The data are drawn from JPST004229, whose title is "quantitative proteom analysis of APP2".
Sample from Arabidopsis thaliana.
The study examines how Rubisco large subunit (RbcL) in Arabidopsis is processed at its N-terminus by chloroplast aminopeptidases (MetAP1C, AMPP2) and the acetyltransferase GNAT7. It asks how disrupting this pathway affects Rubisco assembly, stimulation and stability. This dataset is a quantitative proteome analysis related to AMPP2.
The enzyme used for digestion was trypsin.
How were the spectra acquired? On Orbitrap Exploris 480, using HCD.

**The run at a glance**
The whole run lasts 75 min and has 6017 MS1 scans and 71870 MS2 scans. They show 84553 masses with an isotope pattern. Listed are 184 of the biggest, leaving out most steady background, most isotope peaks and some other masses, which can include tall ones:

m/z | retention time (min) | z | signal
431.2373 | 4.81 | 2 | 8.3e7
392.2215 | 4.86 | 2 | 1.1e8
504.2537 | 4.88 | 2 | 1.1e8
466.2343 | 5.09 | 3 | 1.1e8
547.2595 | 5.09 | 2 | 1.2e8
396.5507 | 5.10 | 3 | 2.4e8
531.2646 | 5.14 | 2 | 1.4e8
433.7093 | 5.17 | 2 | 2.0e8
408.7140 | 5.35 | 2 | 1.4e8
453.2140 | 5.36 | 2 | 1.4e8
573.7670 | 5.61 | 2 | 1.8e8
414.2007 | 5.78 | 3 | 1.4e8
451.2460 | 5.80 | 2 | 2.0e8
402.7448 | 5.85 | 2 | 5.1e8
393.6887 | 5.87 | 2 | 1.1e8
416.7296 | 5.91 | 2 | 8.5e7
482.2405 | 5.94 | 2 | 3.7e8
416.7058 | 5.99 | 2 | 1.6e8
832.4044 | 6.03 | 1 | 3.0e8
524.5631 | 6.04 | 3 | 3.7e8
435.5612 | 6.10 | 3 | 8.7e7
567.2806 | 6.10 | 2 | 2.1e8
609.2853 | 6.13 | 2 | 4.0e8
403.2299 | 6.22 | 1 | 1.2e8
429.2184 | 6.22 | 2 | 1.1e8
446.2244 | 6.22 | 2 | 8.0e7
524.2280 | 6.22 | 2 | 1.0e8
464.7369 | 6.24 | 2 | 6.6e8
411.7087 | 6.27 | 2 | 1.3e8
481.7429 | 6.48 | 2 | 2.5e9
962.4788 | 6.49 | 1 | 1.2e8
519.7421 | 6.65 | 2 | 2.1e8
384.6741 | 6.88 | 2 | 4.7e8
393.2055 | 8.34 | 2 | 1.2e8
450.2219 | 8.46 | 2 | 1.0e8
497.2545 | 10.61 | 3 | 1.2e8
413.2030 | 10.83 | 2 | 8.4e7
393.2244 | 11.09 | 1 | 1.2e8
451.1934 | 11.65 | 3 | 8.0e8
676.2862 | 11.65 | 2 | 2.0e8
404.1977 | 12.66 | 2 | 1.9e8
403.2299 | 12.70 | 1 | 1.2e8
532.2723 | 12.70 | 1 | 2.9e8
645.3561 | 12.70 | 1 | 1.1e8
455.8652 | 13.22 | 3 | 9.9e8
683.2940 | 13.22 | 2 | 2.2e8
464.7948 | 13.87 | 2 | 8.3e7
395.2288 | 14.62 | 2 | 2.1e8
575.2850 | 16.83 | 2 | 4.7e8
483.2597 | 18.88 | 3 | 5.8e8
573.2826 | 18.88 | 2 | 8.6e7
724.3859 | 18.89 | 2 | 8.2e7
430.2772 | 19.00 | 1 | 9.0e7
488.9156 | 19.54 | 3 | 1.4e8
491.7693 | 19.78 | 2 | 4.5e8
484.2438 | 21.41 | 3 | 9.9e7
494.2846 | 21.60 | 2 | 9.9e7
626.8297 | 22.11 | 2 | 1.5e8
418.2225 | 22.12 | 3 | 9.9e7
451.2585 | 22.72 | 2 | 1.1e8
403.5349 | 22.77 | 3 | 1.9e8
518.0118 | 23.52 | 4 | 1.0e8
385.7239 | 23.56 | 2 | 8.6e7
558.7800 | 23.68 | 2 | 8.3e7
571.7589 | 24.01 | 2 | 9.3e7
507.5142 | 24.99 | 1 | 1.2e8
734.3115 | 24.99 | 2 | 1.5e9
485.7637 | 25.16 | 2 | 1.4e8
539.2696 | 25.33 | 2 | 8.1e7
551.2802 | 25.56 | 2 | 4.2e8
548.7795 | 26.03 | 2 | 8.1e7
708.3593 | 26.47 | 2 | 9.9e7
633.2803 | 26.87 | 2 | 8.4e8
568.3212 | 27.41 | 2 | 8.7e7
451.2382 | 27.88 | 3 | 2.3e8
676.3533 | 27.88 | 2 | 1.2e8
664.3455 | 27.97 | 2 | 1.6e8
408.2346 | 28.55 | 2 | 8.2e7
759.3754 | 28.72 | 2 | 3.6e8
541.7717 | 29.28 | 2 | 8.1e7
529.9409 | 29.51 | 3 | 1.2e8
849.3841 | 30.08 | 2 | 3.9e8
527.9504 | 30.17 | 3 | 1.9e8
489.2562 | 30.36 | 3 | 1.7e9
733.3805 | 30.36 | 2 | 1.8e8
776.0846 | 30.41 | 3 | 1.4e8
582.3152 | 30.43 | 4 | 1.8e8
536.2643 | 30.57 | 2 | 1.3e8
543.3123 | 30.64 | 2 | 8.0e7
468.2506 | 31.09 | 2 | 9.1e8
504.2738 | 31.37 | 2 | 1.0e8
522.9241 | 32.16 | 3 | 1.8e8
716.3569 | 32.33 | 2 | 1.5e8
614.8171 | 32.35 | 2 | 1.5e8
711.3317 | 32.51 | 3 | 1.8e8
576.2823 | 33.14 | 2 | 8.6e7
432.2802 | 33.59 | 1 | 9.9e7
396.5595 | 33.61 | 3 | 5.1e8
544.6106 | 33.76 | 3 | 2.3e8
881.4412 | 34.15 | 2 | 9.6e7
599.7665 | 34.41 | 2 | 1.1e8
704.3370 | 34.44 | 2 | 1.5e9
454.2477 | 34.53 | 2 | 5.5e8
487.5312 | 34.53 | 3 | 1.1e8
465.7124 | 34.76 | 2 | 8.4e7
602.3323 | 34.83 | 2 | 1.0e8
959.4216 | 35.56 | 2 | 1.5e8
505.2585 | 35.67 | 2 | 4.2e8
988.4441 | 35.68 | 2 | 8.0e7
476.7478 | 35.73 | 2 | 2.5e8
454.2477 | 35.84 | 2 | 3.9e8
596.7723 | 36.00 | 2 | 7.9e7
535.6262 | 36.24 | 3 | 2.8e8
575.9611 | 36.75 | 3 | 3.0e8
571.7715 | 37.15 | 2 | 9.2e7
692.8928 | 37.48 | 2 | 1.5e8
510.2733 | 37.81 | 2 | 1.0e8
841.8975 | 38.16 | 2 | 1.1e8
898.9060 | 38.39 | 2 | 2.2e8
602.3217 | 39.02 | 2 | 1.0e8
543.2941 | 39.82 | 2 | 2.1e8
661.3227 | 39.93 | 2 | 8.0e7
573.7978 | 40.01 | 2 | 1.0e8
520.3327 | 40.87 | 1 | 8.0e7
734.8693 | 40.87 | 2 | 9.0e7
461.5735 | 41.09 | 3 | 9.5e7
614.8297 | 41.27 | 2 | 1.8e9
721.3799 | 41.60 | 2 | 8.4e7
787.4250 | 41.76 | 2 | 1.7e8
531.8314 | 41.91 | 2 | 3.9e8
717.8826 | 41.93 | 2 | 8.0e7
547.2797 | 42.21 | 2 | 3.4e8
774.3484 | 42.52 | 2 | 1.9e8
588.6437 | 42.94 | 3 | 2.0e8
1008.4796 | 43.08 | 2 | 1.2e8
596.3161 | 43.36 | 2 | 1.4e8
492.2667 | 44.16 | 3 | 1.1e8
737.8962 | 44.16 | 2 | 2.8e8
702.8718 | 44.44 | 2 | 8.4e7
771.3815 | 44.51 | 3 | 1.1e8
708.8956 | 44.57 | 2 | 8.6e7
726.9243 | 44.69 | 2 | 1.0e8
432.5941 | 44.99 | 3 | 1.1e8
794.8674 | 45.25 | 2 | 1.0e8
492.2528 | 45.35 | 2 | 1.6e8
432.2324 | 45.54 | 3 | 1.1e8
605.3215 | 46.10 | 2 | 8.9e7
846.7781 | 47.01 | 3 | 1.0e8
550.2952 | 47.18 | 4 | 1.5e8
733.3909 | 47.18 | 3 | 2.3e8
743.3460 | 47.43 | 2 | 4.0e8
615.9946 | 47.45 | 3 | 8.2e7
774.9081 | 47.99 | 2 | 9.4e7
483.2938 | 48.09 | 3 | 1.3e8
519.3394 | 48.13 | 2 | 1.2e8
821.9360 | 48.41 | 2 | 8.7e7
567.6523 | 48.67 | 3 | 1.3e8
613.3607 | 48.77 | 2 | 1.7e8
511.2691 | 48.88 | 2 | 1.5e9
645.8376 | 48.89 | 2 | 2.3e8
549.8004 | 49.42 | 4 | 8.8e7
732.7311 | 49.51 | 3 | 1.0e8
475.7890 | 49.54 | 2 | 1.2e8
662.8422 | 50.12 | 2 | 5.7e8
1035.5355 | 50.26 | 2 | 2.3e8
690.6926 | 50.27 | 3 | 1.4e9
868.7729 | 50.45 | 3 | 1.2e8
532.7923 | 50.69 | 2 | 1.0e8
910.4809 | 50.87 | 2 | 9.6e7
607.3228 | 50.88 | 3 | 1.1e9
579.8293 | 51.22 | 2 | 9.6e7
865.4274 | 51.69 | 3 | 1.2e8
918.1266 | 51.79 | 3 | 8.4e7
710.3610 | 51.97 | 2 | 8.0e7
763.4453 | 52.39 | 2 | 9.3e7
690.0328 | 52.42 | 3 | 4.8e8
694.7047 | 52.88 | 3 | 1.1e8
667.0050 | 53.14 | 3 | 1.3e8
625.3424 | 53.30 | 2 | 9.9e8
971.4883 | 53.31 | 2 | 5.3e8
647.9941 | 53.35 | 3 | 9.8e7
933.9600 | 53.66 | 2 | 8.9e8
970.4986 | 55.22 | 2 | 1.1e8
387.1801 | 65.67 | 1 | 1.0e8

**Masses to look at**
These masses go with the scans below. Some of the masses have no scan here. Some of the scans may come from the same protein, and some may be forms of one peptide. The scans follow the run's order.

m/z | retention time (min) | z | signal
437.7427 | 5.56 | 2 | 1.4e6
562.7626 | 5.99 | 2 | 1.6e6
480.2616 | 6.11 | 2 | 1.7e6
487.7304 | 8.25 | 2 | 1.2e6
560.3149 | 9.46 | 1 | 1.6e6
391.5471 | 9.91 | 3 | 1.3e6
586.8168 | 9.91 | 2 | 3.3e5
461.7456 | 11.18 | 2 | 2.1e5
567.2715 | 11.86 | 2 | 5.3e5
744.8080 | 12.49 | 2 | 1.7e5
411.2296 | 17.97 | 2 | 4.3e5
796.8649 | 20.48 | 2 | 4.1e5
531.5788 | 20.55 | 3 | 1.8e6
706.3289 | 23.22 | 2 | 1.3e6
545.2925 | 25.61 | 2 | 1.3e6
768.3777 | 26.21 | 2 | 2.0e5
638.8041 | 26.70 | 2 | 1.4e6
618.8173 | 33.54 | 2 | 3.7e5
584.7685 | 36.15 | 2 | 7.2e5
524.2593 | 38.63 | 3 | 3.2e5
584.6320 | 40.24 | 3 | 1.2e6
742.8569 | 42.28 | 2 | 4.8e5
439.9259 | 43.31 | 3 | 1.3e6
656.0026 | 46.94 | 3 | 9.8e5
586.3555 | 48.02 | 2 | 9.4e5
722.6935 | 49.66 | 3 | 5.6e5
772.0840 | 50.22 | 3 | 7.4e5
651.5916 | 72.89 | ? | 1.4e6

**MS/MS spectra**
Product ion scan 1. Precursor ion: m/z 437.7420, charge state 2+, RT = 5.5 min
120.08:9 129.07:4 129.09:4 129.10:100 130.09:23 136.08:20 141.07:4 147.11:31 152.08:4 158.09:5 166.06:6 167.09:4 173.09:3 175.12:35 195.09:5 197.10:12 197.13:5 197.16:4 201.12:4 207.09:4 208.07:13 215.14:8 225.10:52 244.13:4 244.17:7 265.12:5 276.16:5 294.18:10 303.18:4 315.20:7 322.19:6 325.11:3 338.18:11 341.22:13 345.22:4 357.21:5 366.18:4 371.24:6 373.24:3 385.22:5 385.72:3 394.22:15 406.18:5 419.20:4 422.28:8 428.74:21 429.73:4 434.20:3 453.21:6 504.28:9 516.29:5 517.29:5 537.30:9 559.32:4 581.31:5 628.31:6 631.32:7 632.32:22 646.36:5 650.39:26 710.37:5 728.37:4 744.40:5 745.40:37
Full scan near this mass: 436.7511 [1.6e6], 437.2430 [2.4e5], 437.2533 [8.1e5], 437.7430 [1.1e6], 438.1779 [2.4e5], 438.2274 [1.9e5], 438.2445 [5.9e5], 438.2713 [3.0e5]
Top candidate: SHIDKFK
Posterior probability: 99%
Other candidates: none close
From: Peroxiredoxin-2F, mitochondrial (PRXIIF, Q9M7T0)
Peak annotations:
147.11,y_1
294.18,y_2
422.28,y_3
537.30,y_4
650.39,y_5
394.22,y_6^2
225.10,b_2
338.18,b_3
453.21,b_4
581.31,b_5
728.37,b_6
129.10,y_1-18
130.09,y_1-17
385.22,y_6-18^2
207.09,b_2-18
710.37,b_6-18
197.10,a_2
428.74,prec-18^2
357.21,internal-IDK
366.18,internal-HID
504.28,internal-IDKF
120.08,imm F

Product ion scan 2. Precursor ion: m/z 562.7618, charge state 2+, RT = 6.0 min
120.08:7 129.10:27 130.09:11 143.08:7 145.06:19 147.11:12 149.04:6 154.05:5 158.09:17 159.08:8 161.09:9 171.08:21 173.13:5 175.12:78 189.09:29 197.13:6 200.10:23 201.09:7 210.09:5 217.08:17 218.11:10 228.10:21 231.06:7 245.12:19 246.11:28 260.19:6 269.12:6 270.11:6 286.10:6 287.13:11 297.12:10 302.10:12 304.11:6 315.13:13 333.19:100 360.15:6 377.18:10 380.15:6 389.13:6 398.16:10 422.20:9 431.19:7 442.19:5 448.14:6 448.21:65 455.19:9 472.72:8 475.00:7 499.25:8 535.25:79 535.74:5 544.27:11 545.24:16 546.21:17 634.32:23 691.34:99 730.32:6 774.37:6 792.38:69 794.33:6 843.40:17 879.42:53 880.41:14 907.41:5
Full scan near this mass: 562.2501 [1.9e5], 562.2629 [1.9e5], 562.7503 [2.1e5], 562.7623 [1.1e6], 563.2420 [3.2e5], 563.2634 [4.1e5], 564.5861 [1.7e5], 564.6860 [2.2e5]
Top candidate: SGTSTGVSASDR
Posterior probability: 99%
Other candidates: none close
From: Monofunctional riboflavin biosynthesis protein RIBA 3, chloroplastic (RIBA3, Q9FN89)
Peak annotations:
175.12,y_1
377.18,y_3
448.21,y_4
535.25,y_5
634.32,y_6
691.34,y_7
792.38,y_8
879.42,y_9
145.06,b_2
246.11,b_3
158.09,y_1-17
360.15,y_3-17
431.19,y_4-17
774.37,y_8-18
228.10,b_3-18
315.13,b_4-18
218.11,a_3
159.08,internal-GT
161.09,internal-TS-28
171.08,internal-TS-18
189.09,internal-TS

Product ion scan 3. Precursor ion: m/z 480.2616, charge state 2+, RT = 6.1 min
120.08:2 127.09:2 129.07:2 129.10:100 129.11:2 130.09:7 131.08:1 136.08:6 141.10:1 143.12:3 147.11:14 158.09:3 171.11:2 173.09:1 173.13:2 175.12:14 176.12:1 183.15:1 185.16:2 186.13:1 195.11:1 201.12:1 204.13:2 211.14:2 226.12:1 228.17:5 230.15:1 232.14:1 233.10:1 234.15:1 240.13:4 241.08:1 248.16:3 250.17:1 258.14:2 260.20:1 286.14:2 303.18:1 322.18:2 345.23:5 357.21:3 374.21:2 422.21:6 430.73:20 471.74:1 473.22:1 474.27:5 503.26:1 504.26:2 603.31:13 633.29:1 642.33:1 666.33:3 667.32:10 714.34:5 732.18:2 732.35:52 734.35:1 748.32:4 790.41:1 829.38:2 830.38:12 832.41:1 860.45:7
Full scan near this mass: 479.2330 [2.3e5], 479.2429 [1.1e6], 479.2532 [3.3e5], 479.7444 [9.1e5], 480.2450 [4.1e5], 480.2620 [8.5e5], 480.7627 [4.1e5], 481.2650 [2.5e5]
Top candidate: VKEEEGLR
Posterior probability: 99%
Other candidates: none close
From: Tagatose-6-phosphate ketose/aldose isomerase, putative (Mog1/PsbP/DUF1795-like photosystem II reaction center PsbP family protein) (At5g27390, A0A1P8BEU1)
Peak annotations:
175.12,y_1
345.23,y_3
474.27,y_4
603.31,y_5
732.35,y_6
860.45,y_7
430.73,y_7^2
228.17,b_2
357.21,b_3
158.09,y_1-17
714.34,y_6-18
422.21,y_7-17^2
211.14,b_2-17
129.11,imm R
176.12,y_1 iso1

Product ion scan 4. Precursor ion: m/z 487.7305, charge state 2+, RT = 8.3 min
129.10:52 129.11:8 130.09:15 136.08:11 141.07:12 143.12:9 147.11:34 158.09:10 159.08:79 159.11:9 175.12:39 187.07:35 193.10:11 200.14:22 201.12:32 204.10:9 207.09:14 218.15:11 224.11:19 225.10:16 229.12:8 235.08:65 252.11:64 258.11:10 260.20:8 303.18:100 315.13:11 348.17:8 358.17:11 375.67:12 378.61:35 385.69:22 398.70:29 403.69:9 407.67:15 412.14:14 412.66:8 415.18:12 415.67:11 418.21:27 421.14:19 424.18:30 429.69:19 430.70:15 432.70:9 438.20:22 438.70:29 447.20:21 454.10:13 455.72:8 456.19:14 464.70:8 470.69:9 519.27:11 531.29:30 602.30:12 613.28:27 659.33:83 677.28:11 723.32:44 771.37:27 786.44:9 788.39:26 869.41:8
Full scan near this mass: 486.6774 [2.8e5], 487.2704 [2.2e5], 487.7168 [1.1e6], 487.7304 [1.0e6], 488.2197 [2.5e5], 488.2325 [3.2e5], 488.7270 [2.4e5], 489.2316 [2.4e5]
Top candidate: DAQEIDQR
Posterior probability: 99%
Other candidates: none close
From: Glutamyl-tRNA(Gln) amidotransferase subunit A, chloroplastic/mitochondrial (GATA, Q9LI77)
Peak annotations:
175.12,y_1
303.18,y_2
418.21,y_3
531.29,y_4
788.39,y_6
187.07,b_2
315.13,b_3
158.09,y_1-17
771.37,y_6-17
385.69,y_6-18^2
159.08,a_2
129.11,imm R

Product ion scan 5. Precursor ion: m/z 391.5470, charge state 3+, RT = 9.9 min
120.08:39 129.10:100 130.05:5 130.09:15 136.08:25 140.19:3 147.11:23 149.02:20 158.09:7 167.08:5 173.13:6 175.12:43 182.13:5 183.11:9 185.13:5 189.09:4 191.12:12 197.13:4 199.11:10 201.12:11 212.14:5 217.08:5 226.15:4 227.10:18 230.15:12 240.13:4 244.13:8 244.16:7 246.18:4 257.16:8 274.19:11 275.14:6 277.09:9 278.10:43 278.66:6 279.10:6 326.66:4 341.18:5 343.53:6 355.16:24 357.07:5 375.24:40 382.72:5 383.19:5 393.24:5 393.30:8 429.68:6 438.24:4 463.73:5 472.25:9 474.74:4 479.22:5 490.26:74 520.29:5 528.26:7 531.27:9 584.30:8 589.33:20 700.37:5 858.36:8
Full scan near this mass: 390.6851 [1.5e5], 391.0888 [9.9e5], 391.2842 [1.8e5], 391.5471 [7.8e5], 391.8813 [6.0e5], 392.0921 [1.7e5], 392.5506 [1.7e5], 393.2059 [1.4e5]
Top candidate: TKPEQVDTVR
Posterior probability: 98%
Other candidates: none close
From: RPM1-interacting protein 4 (RIN4, Q8GYN5)
Peak annotations:
175.12,y_1
274.19,y_2
375.24,y_3
490.26,y_4
589.33,y_5
472.25,y_8^2
230.15,b_2
584.30,b_5
158.09,y_1-17
257.16,y_2-17
700.37,y_6-17
463.73,y_8-17^2
212.14,b_2-18
438.24,b_4-18
355.16,internal-PEQ

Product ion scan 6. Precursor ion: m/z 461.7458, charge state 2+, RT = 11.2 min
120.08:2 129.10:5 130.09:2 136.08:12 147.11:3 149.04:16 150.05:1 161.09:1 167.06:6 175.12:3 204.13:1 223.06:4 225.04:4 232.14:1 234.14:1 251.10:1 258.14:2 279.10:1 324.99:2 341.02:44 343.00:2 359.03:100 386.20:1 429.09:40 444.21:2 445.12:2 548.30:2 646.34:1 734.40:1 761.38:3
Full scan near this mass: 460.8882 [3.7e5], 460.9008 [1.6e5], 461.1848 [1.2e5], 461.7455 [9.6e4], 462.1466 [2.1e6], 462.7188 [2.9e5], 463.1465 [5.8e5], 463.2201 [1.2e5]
Top candidate: TSSVSGLGSK
Posterior probability: 90%
Other candidates: none close
From: Protein SAR DEFICIENT 4 (SARD4, Q9FLY0)
Peak annotations:
147.11,y_1
234.14,y_2
548.30,y_6
734.40,y_8
129.10,y_1-18
130.09,y_1-17
444.21,b_5-18
161.09,a_2

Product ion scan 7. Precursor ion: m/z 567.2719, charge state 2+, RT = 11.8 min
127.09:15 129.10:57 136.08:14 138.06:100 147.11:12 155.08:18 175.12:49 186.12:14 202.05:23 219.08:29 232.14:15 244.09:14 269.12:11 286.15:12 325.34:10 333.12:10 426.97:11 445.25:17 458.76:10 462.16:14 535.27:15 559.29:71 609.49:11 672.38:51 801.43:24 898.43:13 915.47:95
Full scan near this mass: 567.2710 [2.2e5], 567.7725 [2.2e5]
Top candidate: AM[Oxidation]NEINAAQR
Posterior probability: 99%
Other candidates: none close
From: Hypersensitive-induced response protein 4 (HIR4, Q9FHM7)
Peak annotations:
175.12,y_1
445.25,y_4
559.29,y_5
672.38,y_6
801.43,y_7
915.47,y_8
219.08,b_2
333.12,b_3
462.16,b_4
286.15,y_2-17
898.43,y_8-17
155.08,b_2-64
269.12,b_3-64
535.27,prec-64^2
244.09,internal-NE

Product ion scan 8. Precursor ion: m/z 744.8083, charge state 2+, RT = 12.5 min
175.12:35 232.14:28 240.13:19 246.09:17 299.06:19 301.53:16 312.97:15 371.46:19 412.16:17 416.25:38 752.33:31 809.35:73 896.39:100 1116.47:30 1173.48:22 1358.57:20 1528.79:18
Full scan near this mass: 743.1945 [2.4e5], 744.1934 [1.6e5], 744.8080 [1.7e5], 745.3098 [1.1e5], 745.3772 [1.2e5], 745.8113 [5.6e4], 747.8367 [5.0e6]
Top candidate: SGGGGGGYSGGGGGGYER
Posterior probability: 90%
Other candidates: none close
From: Glycine-rich RNA-binding protein 8 (RBG8, Q03251)
Peak annotations:
175.12,y_1
752.33,y_8
809.35,y_9
896.39,y_10
1116.47,y_12
1173.48,y_13
412.16,b_7-18

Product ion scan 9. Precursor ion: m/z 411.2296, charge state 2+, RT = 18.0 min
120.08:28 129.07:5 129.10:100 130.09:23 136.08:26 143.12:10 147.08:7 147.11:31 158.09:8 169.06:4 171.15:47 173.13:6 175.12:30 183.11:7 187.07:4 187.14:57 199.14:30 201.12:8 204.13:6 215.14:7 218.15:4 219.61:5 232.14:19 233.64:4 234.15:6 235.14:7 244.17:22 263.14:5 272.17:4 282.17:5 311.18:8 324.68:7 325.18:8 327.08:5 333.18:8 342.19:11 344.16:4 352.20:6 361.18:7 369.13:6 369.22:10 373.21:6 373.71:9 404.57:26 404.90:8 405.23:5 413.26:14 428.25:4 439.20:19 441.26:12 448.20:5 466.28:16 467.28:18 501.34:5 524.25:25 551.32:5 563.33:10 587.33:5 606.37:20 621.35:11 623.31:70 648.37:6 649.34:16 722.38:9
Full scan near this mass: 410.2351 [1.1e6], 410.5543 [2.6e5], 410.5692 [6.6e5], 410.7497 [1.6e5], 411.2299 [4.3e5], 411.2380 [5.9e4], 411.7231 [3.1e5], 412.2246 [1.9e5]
Top candidate: VVVYEGR
Posterior probability: 99%
Other candidates: none close
From: Carboxymethylenebutenolidase homolog (At1g35420, F4HYC8)
Peak annotations:
175.12,y_1
232.14,y_2
361.18,y_3
524.25,y_4
623.31,y_5
722.38,y_6
199.14,b_2
158.09,y_1-17
344.16,y_3-17
171.15,a_2
136.08,imm Y

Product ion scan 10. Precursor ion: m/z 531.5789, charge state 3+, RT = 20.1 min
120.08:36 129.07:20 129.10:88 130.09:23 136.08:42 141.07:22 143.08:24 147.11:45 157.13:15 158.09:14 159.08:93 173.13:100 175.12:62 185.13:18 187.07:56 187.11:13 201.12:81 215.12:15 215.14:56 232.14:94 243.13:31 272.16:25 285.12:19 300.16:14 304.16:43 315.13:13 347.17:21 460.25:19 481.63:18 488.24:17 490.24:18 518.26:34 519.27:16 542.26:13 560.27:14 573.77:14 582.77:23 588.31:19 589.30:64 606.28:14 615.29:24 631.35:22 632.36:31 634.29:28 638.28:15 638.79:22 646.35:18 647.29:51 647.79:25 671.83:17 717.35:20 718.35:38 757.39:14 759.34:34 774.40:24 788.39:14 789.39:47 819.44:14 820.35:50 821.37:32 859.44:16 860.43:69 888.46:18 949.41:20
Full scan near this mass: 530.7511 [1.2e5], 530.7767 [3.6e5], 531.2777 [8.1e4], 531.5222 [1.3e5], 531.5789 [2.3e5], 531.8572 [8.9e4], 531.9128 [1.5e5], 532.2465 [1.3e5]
Top candidate: DAIEEM[Oxidation]NGKELDGR
Posterior probability: 99%
Other candidates: none close
From: Glycine-rich RNA-binding protein 8 (RBG8, Q03251)
Peak annotations:
175.12,y_1
232.14,y_2
347.17,y_3
460.25,y_4
589.30,y_5
774.40,y_7
888.46,y_8
518.26,y_9^2
582.77,y_10^2
647.29,y_11^2
187.07,b_2
300.16,b_3
158.09,y_1-17
215.12,y_2-17
757.39,y_7-17
573.77,y_10-18^2
615.29,y_11-64^2
638.28,y_11-18^2
159.08,a_2
272.16,a_3

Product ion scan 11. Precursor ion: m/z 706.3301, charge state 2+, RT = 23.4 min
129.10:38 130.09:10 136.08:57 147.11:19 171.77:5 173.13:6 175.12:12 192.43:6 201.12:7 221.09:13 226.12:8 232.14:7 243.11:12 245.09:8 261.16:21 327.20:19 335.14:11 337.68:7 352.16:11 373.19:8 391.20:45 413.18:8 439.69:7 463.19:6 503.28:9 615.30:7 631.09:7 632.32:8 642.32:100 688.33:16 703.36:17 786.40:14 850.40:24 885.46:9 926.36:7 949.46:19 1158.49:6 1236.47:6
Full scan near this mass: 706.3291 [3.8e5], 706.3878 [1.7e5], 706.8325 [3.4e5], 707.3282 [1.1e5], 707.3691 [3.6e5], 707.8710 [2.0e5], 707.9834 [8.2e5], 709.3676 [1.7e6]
Top candidate: YGNQVM[Oxidation]AEELNK
Posterior probability: 99%
Other candidates: none close
From: Glutamyl-tRNA(Gln) amidotransferase subunit A, chloroplastic/mitochondrial (GATA, Q9LI77)
Peak annotations:
147.11,y_1
261.16,y_2
503.28,y_4
632.32,y_5
703.36,y_6
850.40,y_7
949.46,y_8
221.09,b_2
335.14,b_3
463.19,b_4
129.10,y_1-18
130.09,y_1-17
615.30,y_5-17
786.40,y_7-64
885.46,y_8-64
136.08,imm Y

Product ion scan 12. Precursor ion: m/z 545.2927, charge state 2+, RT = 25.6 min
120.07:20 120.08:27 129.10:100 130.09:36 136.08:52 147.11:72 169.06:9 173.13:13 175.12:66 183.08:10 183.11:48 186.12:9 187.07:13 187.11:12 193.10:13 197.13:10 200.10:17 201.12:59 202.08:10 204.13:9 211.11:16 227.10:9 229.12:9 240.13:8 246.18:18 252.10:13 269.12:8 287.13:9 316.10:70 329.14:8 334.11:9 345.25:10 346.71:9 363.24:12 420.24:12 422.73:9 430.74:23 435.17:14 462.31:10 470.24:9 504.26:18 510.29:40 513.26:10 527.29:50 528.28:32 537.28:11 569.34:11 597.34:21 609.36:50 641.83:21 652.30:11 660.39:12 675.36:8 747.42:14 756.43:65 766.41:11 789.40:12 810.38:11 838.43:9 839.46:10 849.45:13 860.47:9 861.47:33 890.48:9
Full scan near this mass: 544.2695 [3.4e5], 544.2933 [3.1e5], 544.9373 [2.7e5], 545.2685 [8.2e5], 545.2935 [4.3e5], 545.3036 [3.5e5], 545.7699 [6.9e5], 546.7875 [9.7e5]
Top candidate: EVNSDSLVVK
Posterior probability: 90%
Other candidates: none close
Peak annotations:
147.11,y_1
246.18,y_2
345.25,y_3
660.39,y_6
747.42,y_7
861.47,y_8
229.12,b_2
129.10,y_1-18
130.09,y_1-17
211.11,b_2-18
201.12,a_2

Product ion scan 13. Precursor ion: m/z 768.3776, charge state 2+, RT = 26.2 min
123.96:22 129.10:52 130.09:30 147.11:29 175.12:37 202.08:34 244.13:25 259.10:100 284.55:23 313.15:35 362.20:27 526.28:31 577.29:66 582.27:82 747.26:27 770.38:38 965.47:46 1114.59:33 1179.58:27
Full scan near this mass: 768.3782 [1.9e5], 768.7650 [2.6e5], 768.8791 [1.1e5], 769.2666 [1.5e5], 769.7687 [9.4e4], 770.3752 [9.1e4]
Top candidate: SNGVNVQM[Oxidation]ISQGASK
Posterior probability: 90%
Other candidates: none close
From: Aspartokinase 2, chloroplastic (AK2, O23653)
Peak annotations:
147.11,y_1
362.20,y_4
577.29,y_6
965.47,y_9
202.08,b_2
259.10,b_3
129.10,y_1-18
130.09,y_1-17
1114.59,y_11-64

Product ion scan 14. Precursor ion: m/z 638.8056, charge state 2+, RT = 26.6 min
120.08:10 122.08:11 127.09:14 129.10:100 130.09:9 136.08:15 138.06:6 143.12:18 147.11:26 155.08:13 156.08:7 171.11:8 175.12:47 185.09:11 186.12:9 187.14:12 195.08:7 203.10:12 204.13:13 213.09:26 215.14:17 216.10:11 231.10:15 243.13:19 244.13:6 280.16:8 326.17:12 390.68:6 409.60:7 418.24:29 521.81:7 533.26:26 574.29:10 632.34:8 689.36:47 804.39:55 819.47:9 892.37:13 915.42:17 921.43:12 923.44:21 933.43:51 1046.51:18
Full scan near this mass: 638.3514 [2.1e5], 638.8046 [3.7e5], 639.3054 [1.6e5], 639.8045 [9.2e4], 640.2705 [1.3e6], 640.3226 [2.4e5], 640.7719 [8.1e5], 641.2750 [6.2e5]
Top candidate: ETLEDGVDSGVR
Posterior probability: 99%
Other candidates: none close
From: Glutamyl-tRNA(Gln) amidotransferase subunit A, chloroplastic/mitochondrial (GATA, Q9LI77)
Peak annotations:
175.12,y_1
418.24,y_4
533.26,y_5
632.34,y_6
689.36,y_7
804.39,y_8
933.43,y_9
1046.51,y_10
231.10,b_2
915.42,y_9-18
213.09,b_2-18
326.17,b_3-18
203.10,a_2
187.14,internal-TL-28
215.14,internal-TL
243.13,internal-LE
244.13,internal-SGV

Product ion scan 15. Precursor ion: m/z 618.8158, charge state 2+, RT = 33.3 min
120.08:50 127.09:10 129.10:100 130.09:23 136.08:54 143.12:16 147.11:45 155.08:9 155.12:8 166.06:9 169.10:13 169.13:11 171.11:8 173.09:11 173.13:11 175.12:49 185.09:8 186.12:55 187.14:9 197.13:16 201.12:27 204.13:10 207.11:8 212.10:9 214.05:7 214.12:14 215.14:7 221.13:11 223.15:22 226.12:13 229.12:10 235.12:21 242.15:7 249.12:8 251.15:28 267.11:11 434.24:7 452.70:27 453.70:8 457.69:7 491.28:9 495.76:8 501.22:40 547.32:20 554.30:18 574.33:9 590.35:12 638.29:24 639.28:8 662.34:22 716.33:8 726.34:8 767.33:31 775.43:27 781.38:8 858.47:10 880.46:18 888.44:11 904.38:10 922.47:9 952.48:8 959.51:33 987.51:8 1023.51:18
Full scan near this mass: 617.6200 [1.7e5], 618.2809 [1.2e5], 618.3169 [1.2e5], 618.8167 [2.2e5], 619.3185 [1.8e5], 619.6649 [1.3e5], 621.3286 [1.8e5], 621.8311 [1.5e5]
Top candidate: NVTM[Oxidation]LDIASTR
Posterior probability: 99%
Other candidates: none close
From: Aspartokinase 2, chloroplastic (AK2, O23653) (or a close relative)
Peak annotations:
175.12,y_1
434.24,y_4
547.32,y_5
662.34,y_6
775.43,y_7
922.47,y_8
1023.51,y_9
214.12,b_2
858.47,y_8-64
959.51,y_9-64
186.12,a_2

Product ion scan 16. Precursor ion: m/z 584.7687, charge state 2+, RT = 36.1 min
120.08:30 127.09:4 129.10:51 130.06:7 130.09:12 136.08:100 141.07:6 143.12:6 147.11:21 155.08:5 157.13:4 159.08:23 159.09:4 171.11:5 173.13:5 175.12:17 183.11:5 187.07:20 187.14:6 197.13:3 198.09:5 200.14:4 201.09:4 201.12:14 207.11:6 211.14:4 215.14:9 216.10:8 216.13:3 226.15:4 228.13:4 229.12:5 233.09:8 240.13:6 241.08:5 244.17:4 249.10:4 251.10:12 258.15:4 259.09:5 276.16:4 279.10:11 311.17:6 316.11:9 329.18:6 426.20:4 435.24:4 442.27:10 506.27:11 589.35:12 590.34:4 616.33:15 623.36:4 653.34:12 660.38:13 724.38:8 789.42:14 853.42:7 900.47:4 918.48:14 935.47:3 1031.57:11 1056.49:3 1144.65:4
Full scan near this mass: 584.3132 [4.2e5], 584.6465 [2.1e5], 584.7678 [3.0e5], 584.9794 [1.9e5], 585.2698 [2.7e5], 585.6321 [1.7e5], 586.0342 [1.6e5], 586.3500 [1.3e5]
Top candidate: DAEEAFALM[Oxidation]R
Posterior probability: 99%
Other candidates: none close
From: Carboxymethylenebutenolidase homolog (At1g35420, F4HYC8)
Peak annotations:
175.12,y_1
435.24,y_3
506.27,y_4
653.34,y_5
724.38,y_6
853.42,y_7
187.07,b_2
316.11,b_3
442.27,y_4-64
589.35,y_5-64
660.38,y_6-64
789.42,y_7-64
159.08,a_2
120.08,imm F

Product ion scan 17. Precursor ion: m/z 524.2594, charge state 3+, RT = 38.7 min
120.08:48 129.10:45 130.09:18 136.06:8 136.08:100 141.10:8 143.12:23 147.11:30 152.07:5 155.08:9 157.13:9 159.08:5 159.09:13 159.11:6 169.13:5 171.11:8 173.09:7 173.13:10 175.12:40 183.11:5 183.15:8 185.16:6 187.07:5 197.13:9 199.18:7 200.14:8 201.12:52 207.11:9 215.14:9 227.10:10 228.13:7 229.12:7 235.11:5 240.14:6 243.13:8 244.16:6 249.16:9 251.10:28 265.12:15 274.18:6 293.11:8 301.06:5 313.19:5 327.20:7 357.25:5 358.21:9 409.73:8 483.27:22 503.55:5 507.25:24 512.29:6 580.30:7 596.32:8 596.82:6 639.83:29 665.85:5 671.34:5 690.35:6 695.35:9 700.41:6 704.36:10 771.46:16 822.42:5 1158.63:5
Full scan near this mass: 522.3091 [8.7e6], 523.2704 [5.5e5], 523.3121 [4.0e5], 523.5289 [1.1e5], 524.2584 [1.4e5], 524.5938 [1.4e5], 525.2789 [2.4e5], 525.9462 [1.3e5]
Top candidate: YESFPEIYPNRR
Posterior probability: 90%
Other candidates: none close
From: Tetratricopeptide repeat (TPR)-like superfamily protein (TRAPPC12, O65669)
Peak annotations:
175.12,y_1
409.73,y_6^2
596.32,y_9^2
639.83,y_10^2
704.36,y_11^2
293.11,b_2
695.35,y_11-18^2
265.12,a_2
120.08,imm F
136.08,imm Y

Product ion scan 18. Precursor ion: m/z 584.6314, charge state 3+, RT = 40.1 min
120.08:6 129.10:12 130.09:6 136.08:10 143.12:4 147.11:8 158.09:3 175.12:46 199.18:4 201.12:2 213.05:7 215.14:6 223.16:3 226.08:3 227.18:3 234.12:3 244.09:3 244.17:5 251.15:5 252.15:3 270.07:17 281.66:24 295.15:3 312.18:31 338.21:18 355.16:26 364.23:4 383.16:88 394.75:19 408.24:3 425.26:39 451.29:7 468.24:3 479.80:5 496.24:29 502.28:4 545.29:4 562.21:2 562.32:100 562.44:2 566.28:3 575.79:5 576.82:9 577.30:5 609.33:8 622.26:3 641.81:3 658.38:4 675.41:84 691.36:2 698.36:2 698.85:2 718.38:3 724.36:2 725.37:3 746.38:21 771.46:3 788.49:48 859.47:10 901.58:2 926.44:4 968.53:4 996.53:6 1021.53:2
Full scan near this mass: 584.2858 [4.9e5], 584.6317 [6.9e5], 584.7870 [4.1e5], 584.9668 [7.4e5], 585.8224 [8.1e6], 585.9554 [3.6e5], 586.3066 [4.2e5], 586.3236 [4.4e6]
Top candidate: ENILNFSDKVEGTSAK
Posterior probability: 90%
Other candidates: none close
From: Hypersensitive-induced response protein 4 (HIR4, Q9FHM7)
Peak annotations:
147.11,y_1
691.36,y_7
1021.53,y_10
641.81,y_12^2
698.36,y_13^2
244.09,b_2
724.36,b_13^2
129.10,y_1-18
130.09,y_1-17
201.12,y_2-17
575.79,y_11-18^2
746.38,y_14-17^2
226.08,b_2-18
120.08,imm F

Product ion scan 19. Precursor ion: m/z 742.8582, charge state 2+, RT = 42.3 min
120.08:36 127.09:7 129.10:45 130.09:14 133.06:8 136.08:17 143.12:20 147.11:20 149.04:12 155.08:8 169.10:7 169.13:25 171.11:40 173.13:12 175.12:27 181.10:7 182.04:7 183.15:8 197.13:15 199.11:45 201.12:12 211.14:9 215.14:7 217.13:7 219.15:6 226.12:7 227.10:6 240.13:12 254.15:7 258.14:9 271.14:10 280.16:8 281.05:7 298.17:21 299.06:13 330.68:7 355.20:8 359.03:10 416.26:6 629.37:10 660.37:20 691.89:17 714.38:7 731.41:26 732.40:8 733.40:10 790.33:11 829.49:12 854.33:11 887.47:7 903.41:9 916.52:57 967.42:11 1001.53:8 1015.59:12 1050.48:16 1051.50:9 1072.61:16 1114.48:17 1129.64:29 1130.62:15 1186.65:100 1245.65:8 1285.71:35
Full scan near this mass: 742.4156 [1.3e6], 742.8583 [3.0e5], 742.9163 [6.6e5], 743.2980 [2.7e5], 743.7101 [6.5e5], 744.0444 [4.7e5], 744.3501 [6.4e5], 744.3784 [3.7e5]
Top candidate: AVSIFIDM[Oxidation]DSTGGR
Posterior probability: 90%
Other candidates: none close
From: Uncharacterized protein (Q9LT18)
Peak annotations:
175.12,y_1
854.33,y_8
967.42,y_9
1114.48,y_10
171.11,b_2
258.14,b_3
790.33,y_8-64
903.41,y_9-64
1050.48,y_10-64
240.13,b_3-18
143.12,a_2
120.08,imm F
Likely interfering peptide: TPVGGGVSSLNVQLR (2+, m/z 742.41): b_2 199.11, b_3 298.17, b_4 355.20, y_3 416.26, y_7 829.49, y_8 916.52, y_9 1015.59, y_10 1072.61, y_11 1129.64, y_12 1186.65, y_13 1285.71

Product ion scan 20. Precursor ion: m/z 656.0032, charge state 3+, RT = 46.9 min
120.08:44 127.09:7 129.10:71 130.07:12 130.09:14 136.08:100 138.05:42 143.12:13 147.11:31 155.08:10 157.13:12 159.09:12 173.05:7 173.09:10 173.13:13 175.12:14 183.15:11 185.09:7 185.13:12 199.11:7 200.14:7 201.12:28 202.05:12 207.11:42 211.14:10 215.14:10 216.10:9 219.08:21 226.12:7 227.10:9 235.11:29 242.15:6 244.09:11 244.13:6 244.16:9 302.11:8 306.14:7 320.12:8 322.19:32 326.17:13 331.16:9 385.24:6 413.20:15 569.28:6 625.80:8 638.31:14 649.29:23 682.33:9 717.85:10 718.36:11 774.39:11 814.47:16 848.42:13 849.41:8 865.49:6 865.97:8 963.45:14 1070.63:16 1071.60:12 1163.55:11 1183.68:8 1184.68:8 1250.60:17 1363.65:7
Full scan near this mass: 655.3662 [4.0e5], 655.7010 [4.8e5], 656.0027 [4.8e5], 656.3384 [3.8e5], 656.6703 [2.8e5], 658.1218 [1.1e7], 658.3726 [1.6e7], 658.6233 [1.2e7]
Top candidate: AM[Oxidation]TVLALSSLDAKPDDFR
Posterior probability: 99%
Other candidates: none close
From: Monofunctional riboflavin biosynthesis protein RIBA 3, chloroplastic (RIBA3, Q9FN89)
Peak annotations:
175.12,y_1
322.19,y_2
649.29,y_5
848.42,y_7
963.45,y_8
1250.60,y_11
625.80,y_11^2
219.08,b_2
320.12,b_3
155.08,b_2-64
302.11,b_3-18
385.24,internal-TVLA
120.08,imm F

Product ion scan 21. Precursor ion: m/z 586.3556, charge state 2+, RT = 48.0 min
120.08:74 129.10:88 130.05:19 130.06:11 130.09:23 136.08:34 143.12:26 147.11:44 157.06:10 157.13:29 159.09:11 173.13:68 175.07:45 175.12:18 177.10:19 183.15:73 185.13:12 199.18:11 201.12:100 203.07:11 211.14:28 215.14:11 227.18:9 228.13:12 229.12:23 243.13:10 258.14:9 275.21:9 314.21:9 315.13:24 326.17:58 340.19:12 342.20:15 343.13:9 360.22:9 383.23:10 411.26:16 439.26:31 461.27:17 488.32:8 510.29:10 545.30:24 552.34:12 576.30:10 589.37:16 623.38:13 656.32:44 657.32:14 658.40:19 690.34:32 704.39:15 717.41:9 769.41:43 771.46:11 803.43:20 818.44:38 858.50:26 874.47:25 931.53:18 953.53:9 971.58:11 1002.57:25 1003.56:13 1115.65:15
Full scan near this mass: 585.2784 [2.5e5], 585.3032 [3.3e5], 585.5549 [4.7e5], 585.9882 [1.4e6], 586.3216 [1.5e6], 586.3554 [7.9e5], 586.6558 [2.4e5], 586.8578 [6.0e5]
Top candidate: SIISLIGNVQK
Posterior probability: 99%
Other candidates: none close
From: Aspartokinase 2, chloroplastic (AK2, O23653)
Peak annotations:
147.11,y_1
545.30,y_5
658.40,y_6
771.46,y_7
858.50,y_8
971.58,y_9
201.12,b_2
314.21,b_3
129.10,y_1-18
130.09,y_1-17
258.14,y_2-17
383.23,b_4-18
173.13,a_2

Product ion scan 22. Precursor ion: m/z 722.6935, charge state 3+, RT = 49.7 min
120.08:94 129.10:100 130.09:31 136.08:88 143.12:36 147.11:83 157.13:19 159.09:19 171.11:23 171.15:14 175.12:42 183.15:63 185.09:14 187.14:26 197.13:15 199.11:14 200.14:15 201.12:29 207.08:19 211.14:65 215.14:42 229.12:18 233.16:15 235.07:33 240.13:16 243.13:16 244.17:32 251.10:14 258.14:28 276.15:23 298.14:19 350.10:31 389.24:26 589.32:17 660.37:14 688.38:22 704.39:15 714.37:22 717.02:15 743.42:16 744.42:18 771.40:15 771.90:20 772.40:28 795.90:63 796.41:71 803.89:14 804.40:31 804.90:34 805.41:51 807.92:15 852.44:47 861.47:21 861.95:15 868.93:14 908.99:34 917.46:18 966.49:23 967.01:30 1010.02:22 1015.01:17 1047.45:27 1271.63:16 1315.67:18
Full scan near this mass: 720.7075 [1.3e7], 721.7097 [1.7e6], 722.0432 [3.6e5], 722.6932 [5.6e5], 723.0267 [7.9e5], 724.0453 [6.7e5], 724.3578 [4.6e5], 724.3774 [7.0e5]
Top candidate: M[Oxidation]SDLIYRPEEEVVAELEK
Posterior probability: 99%
Other candidates: none close
From: WD-40 repeat-containing protein MSI4 (MSI4, O22607)
Peak annotations:
147.11,y_1
276.15,y_2
389.24,y_3
589.32,y_5
688.38,y_6
1271.63,y_11
714.37,y_12^2
795.90,y_13^2
852.44,y_14^2
908.99,y_15^2
966.49,y_16^2
1010.02,y_17^2
235.07,b_2
350.10,b_3
129.10,y_1-18
130.09,y_1-17
258.14,y_2-18
207.08,a_2
717.02,prec-17^3
136.08,imm Y
796.41,y_13^2 iso1

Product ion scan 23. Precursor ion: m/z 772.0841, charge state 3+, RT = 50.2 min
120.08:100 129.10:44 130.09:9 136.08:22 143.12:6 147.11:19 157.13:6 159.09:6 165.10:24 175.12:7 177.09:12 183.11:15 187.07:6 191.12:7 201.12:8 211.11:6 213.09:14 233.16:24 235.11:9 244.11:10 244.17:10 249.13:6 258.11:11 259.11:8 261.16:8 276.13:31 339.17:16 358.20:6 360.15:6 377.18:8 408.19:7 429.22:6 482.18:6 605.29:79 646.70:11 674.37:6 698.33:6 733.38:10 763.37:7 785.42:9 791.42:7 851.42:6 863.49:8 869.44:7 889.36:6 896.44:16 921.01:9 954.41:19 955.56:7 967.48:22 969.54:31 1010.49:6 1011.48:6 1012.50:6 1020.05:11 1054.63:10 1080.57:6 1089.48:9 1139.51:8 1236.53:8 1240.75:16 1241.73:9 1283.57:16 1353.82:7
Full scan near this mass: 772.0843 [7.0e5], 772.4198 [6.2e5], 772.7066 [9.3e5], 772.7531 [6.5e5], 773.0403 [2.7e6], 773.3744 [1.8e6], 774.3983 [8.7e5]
Top candidate: FQTPDGSEVLSVVIRPSNQLK
Posterior probability: 90%
Other candidates: none close
From: Tagatose-6-phosphate ketose/aldose isomerase, putative (Mog1/PsbP/DUF1795-like photosystem II reaction center PsbP family protein) (At5g27390, A0A1P8BEU1)
Peak annotations:
147.11,y_1
955.56,y_8
1054.63,y_9
1240.75,y_11
1353.82,y_12
863.49,y_16^2
921.01,y_17^2
969.54,y_18^2
1020.05,y_19^2
276.13,b_2
377.18,b_3
129.10,y_1-18
130.09,y_1-17
259.11,b_2-17
360.15,b_3-17
120.08,imm F

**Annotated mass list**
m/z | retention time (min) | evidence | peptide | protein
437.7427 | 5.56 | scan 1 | SHIDKFK | PRXIIF
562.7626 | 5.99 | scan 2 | SGTSTGVSASDR | RIBA3
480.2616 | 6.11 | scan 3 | VKEEEGLR | Tagatose-6-phosphate ketose/aldose isomerase, putative (Mog1/PsbP/DUF1795-like photosystem II reaction center PsbP family protein) (A0A1P8BEU1)
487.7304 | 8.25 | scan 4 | DAQEIDQR | GATA
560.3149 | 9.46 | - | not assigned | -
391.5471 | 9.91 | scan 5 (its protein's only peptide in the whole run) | TKPEQVDTVR | RIN4 (rests on one peptide)
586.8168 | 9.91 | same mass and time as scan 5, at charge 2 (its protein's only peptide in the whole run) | TKPEQVDTVR | RIN4 (rests on one peptide)
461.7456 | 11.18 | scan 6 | TSSVSGLGSK | SARD4
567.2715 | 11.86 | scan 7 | AM[Oxidation]NEINAAQR | HIR4
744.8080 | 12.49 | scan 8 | SGGGGGGYSGGGGGGYER | RBG8
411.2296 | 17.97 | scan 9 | VVVYEGR | Carboxymethylenebutenolidase homolog (F4HYC8)
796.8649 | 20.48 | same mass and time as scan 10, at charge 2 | DAIEEM[Oxidation]NGKELDGR | RBG8
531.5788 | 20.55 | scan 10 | DAIEEM[Oxidation]NGKELDGR | RBG8
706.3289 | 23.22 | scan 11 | YGNQVM[Oxidation]AEELNK | GATA
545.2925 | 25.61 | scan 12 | EVNSDSLVVK | -
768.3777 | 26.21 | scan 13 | SNGVNVQM[Oxidation]ISQGASK | AK2
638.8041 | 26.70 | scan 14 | ETLEDGVDSGVR | GATA
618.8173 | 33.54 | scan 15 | NVTM[Oxidation]LDIASTR | AK2 (or a close relative)
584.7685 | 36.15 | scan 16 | DAEEAFALM[Oxidation]R | Carboxymethylenebutenolidase homolog (F4HYC8)
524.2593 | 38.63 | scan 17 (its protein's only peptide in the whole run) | YESFPEIYPNRR | TRAPPC12 (rests on one peptide)
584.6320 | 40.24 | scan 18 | ENILNFSDKVEGTSAK | HIR4
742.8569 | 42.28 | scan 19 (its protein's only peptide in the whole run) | AVSIFIDM[Oxidation]DSTGGR | Uncharacterized protein (Q9LT18) (rests on one peptide)
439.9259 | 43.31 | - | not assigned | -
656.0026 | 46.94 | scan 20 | AM[Oxidation]TVLALSSLDAKPDDFR | RIBA3
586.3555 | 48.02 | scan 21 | SIISLIGNVQK | AK2
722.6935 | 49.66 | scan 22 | M[Oxidation]SDLIYRPEEEVVAELEK | MSI4
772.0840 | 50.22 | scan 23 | FQTPDGSEVLSVVIRPSNQLK | Tagatose-6-phosphate ketose/aldose isomerase, putative (Mog1/PsbP/DUF1795-like photosystem II reaction center PsbP family protein) (A0A1P8BEU1)
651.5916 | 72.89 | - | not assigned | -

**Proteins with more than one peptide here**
- Scans 2 and 20: 2 peptides of Monofunctional riboflavin biosynthesis protein RIBA 3, chloroplastic (RIBA3, Q9FN89). These scans cover residues 193-222 of its 509 residues.
- Scans 3 and 23: 2 peptides of Tagatose-6-phosphate ketose/aldose isomerase, putative (Mog1/PsbP/DUF1795-like photosystem II reaction center PsbP family protein) (At5g27390, A0A1P8BEU1). These scans cover residues 123-143 and 180-187 of its 272 residues.
- Scans 4, 11 and 14: 3 peptides of Glutamyl-tRNA(Gln) amidotransferase subunit A, chloroplastic/mitochondrial (GATA, Q9LI77). These scans cover residues 91-98, 310-321 and 373-384 of its 537 residues.
- Scans 7 and 18: 2 peptides of Hypersensitive-induced response protein 4 (HIR4, Q9FHM7). These scans cover residues 162-171 and 218-233 of its 292 residues.
- Scans 8 and 10: 2 peptides of Glycine-rich RNA-binding protein 8 (RBG8, Q03251). These scans cover residues 62-75 and 110-127 of its 169 residues.
- Scans 9 and 16: 2 peptides of Carboxymethylenebutenolidase homolog (At1g35420, F4HYC8). These scans cover residues 276-282 and 298-307 of its 315 residues.
- Scans 13, 15 and 21: 3 peptides of Aspartokinase 2, chloroplastic (AK2, O23653). These scans cover residues 395-405, 478-488 and 502-516 of its 544 residues. 1 of the peptides could also come from a close relative.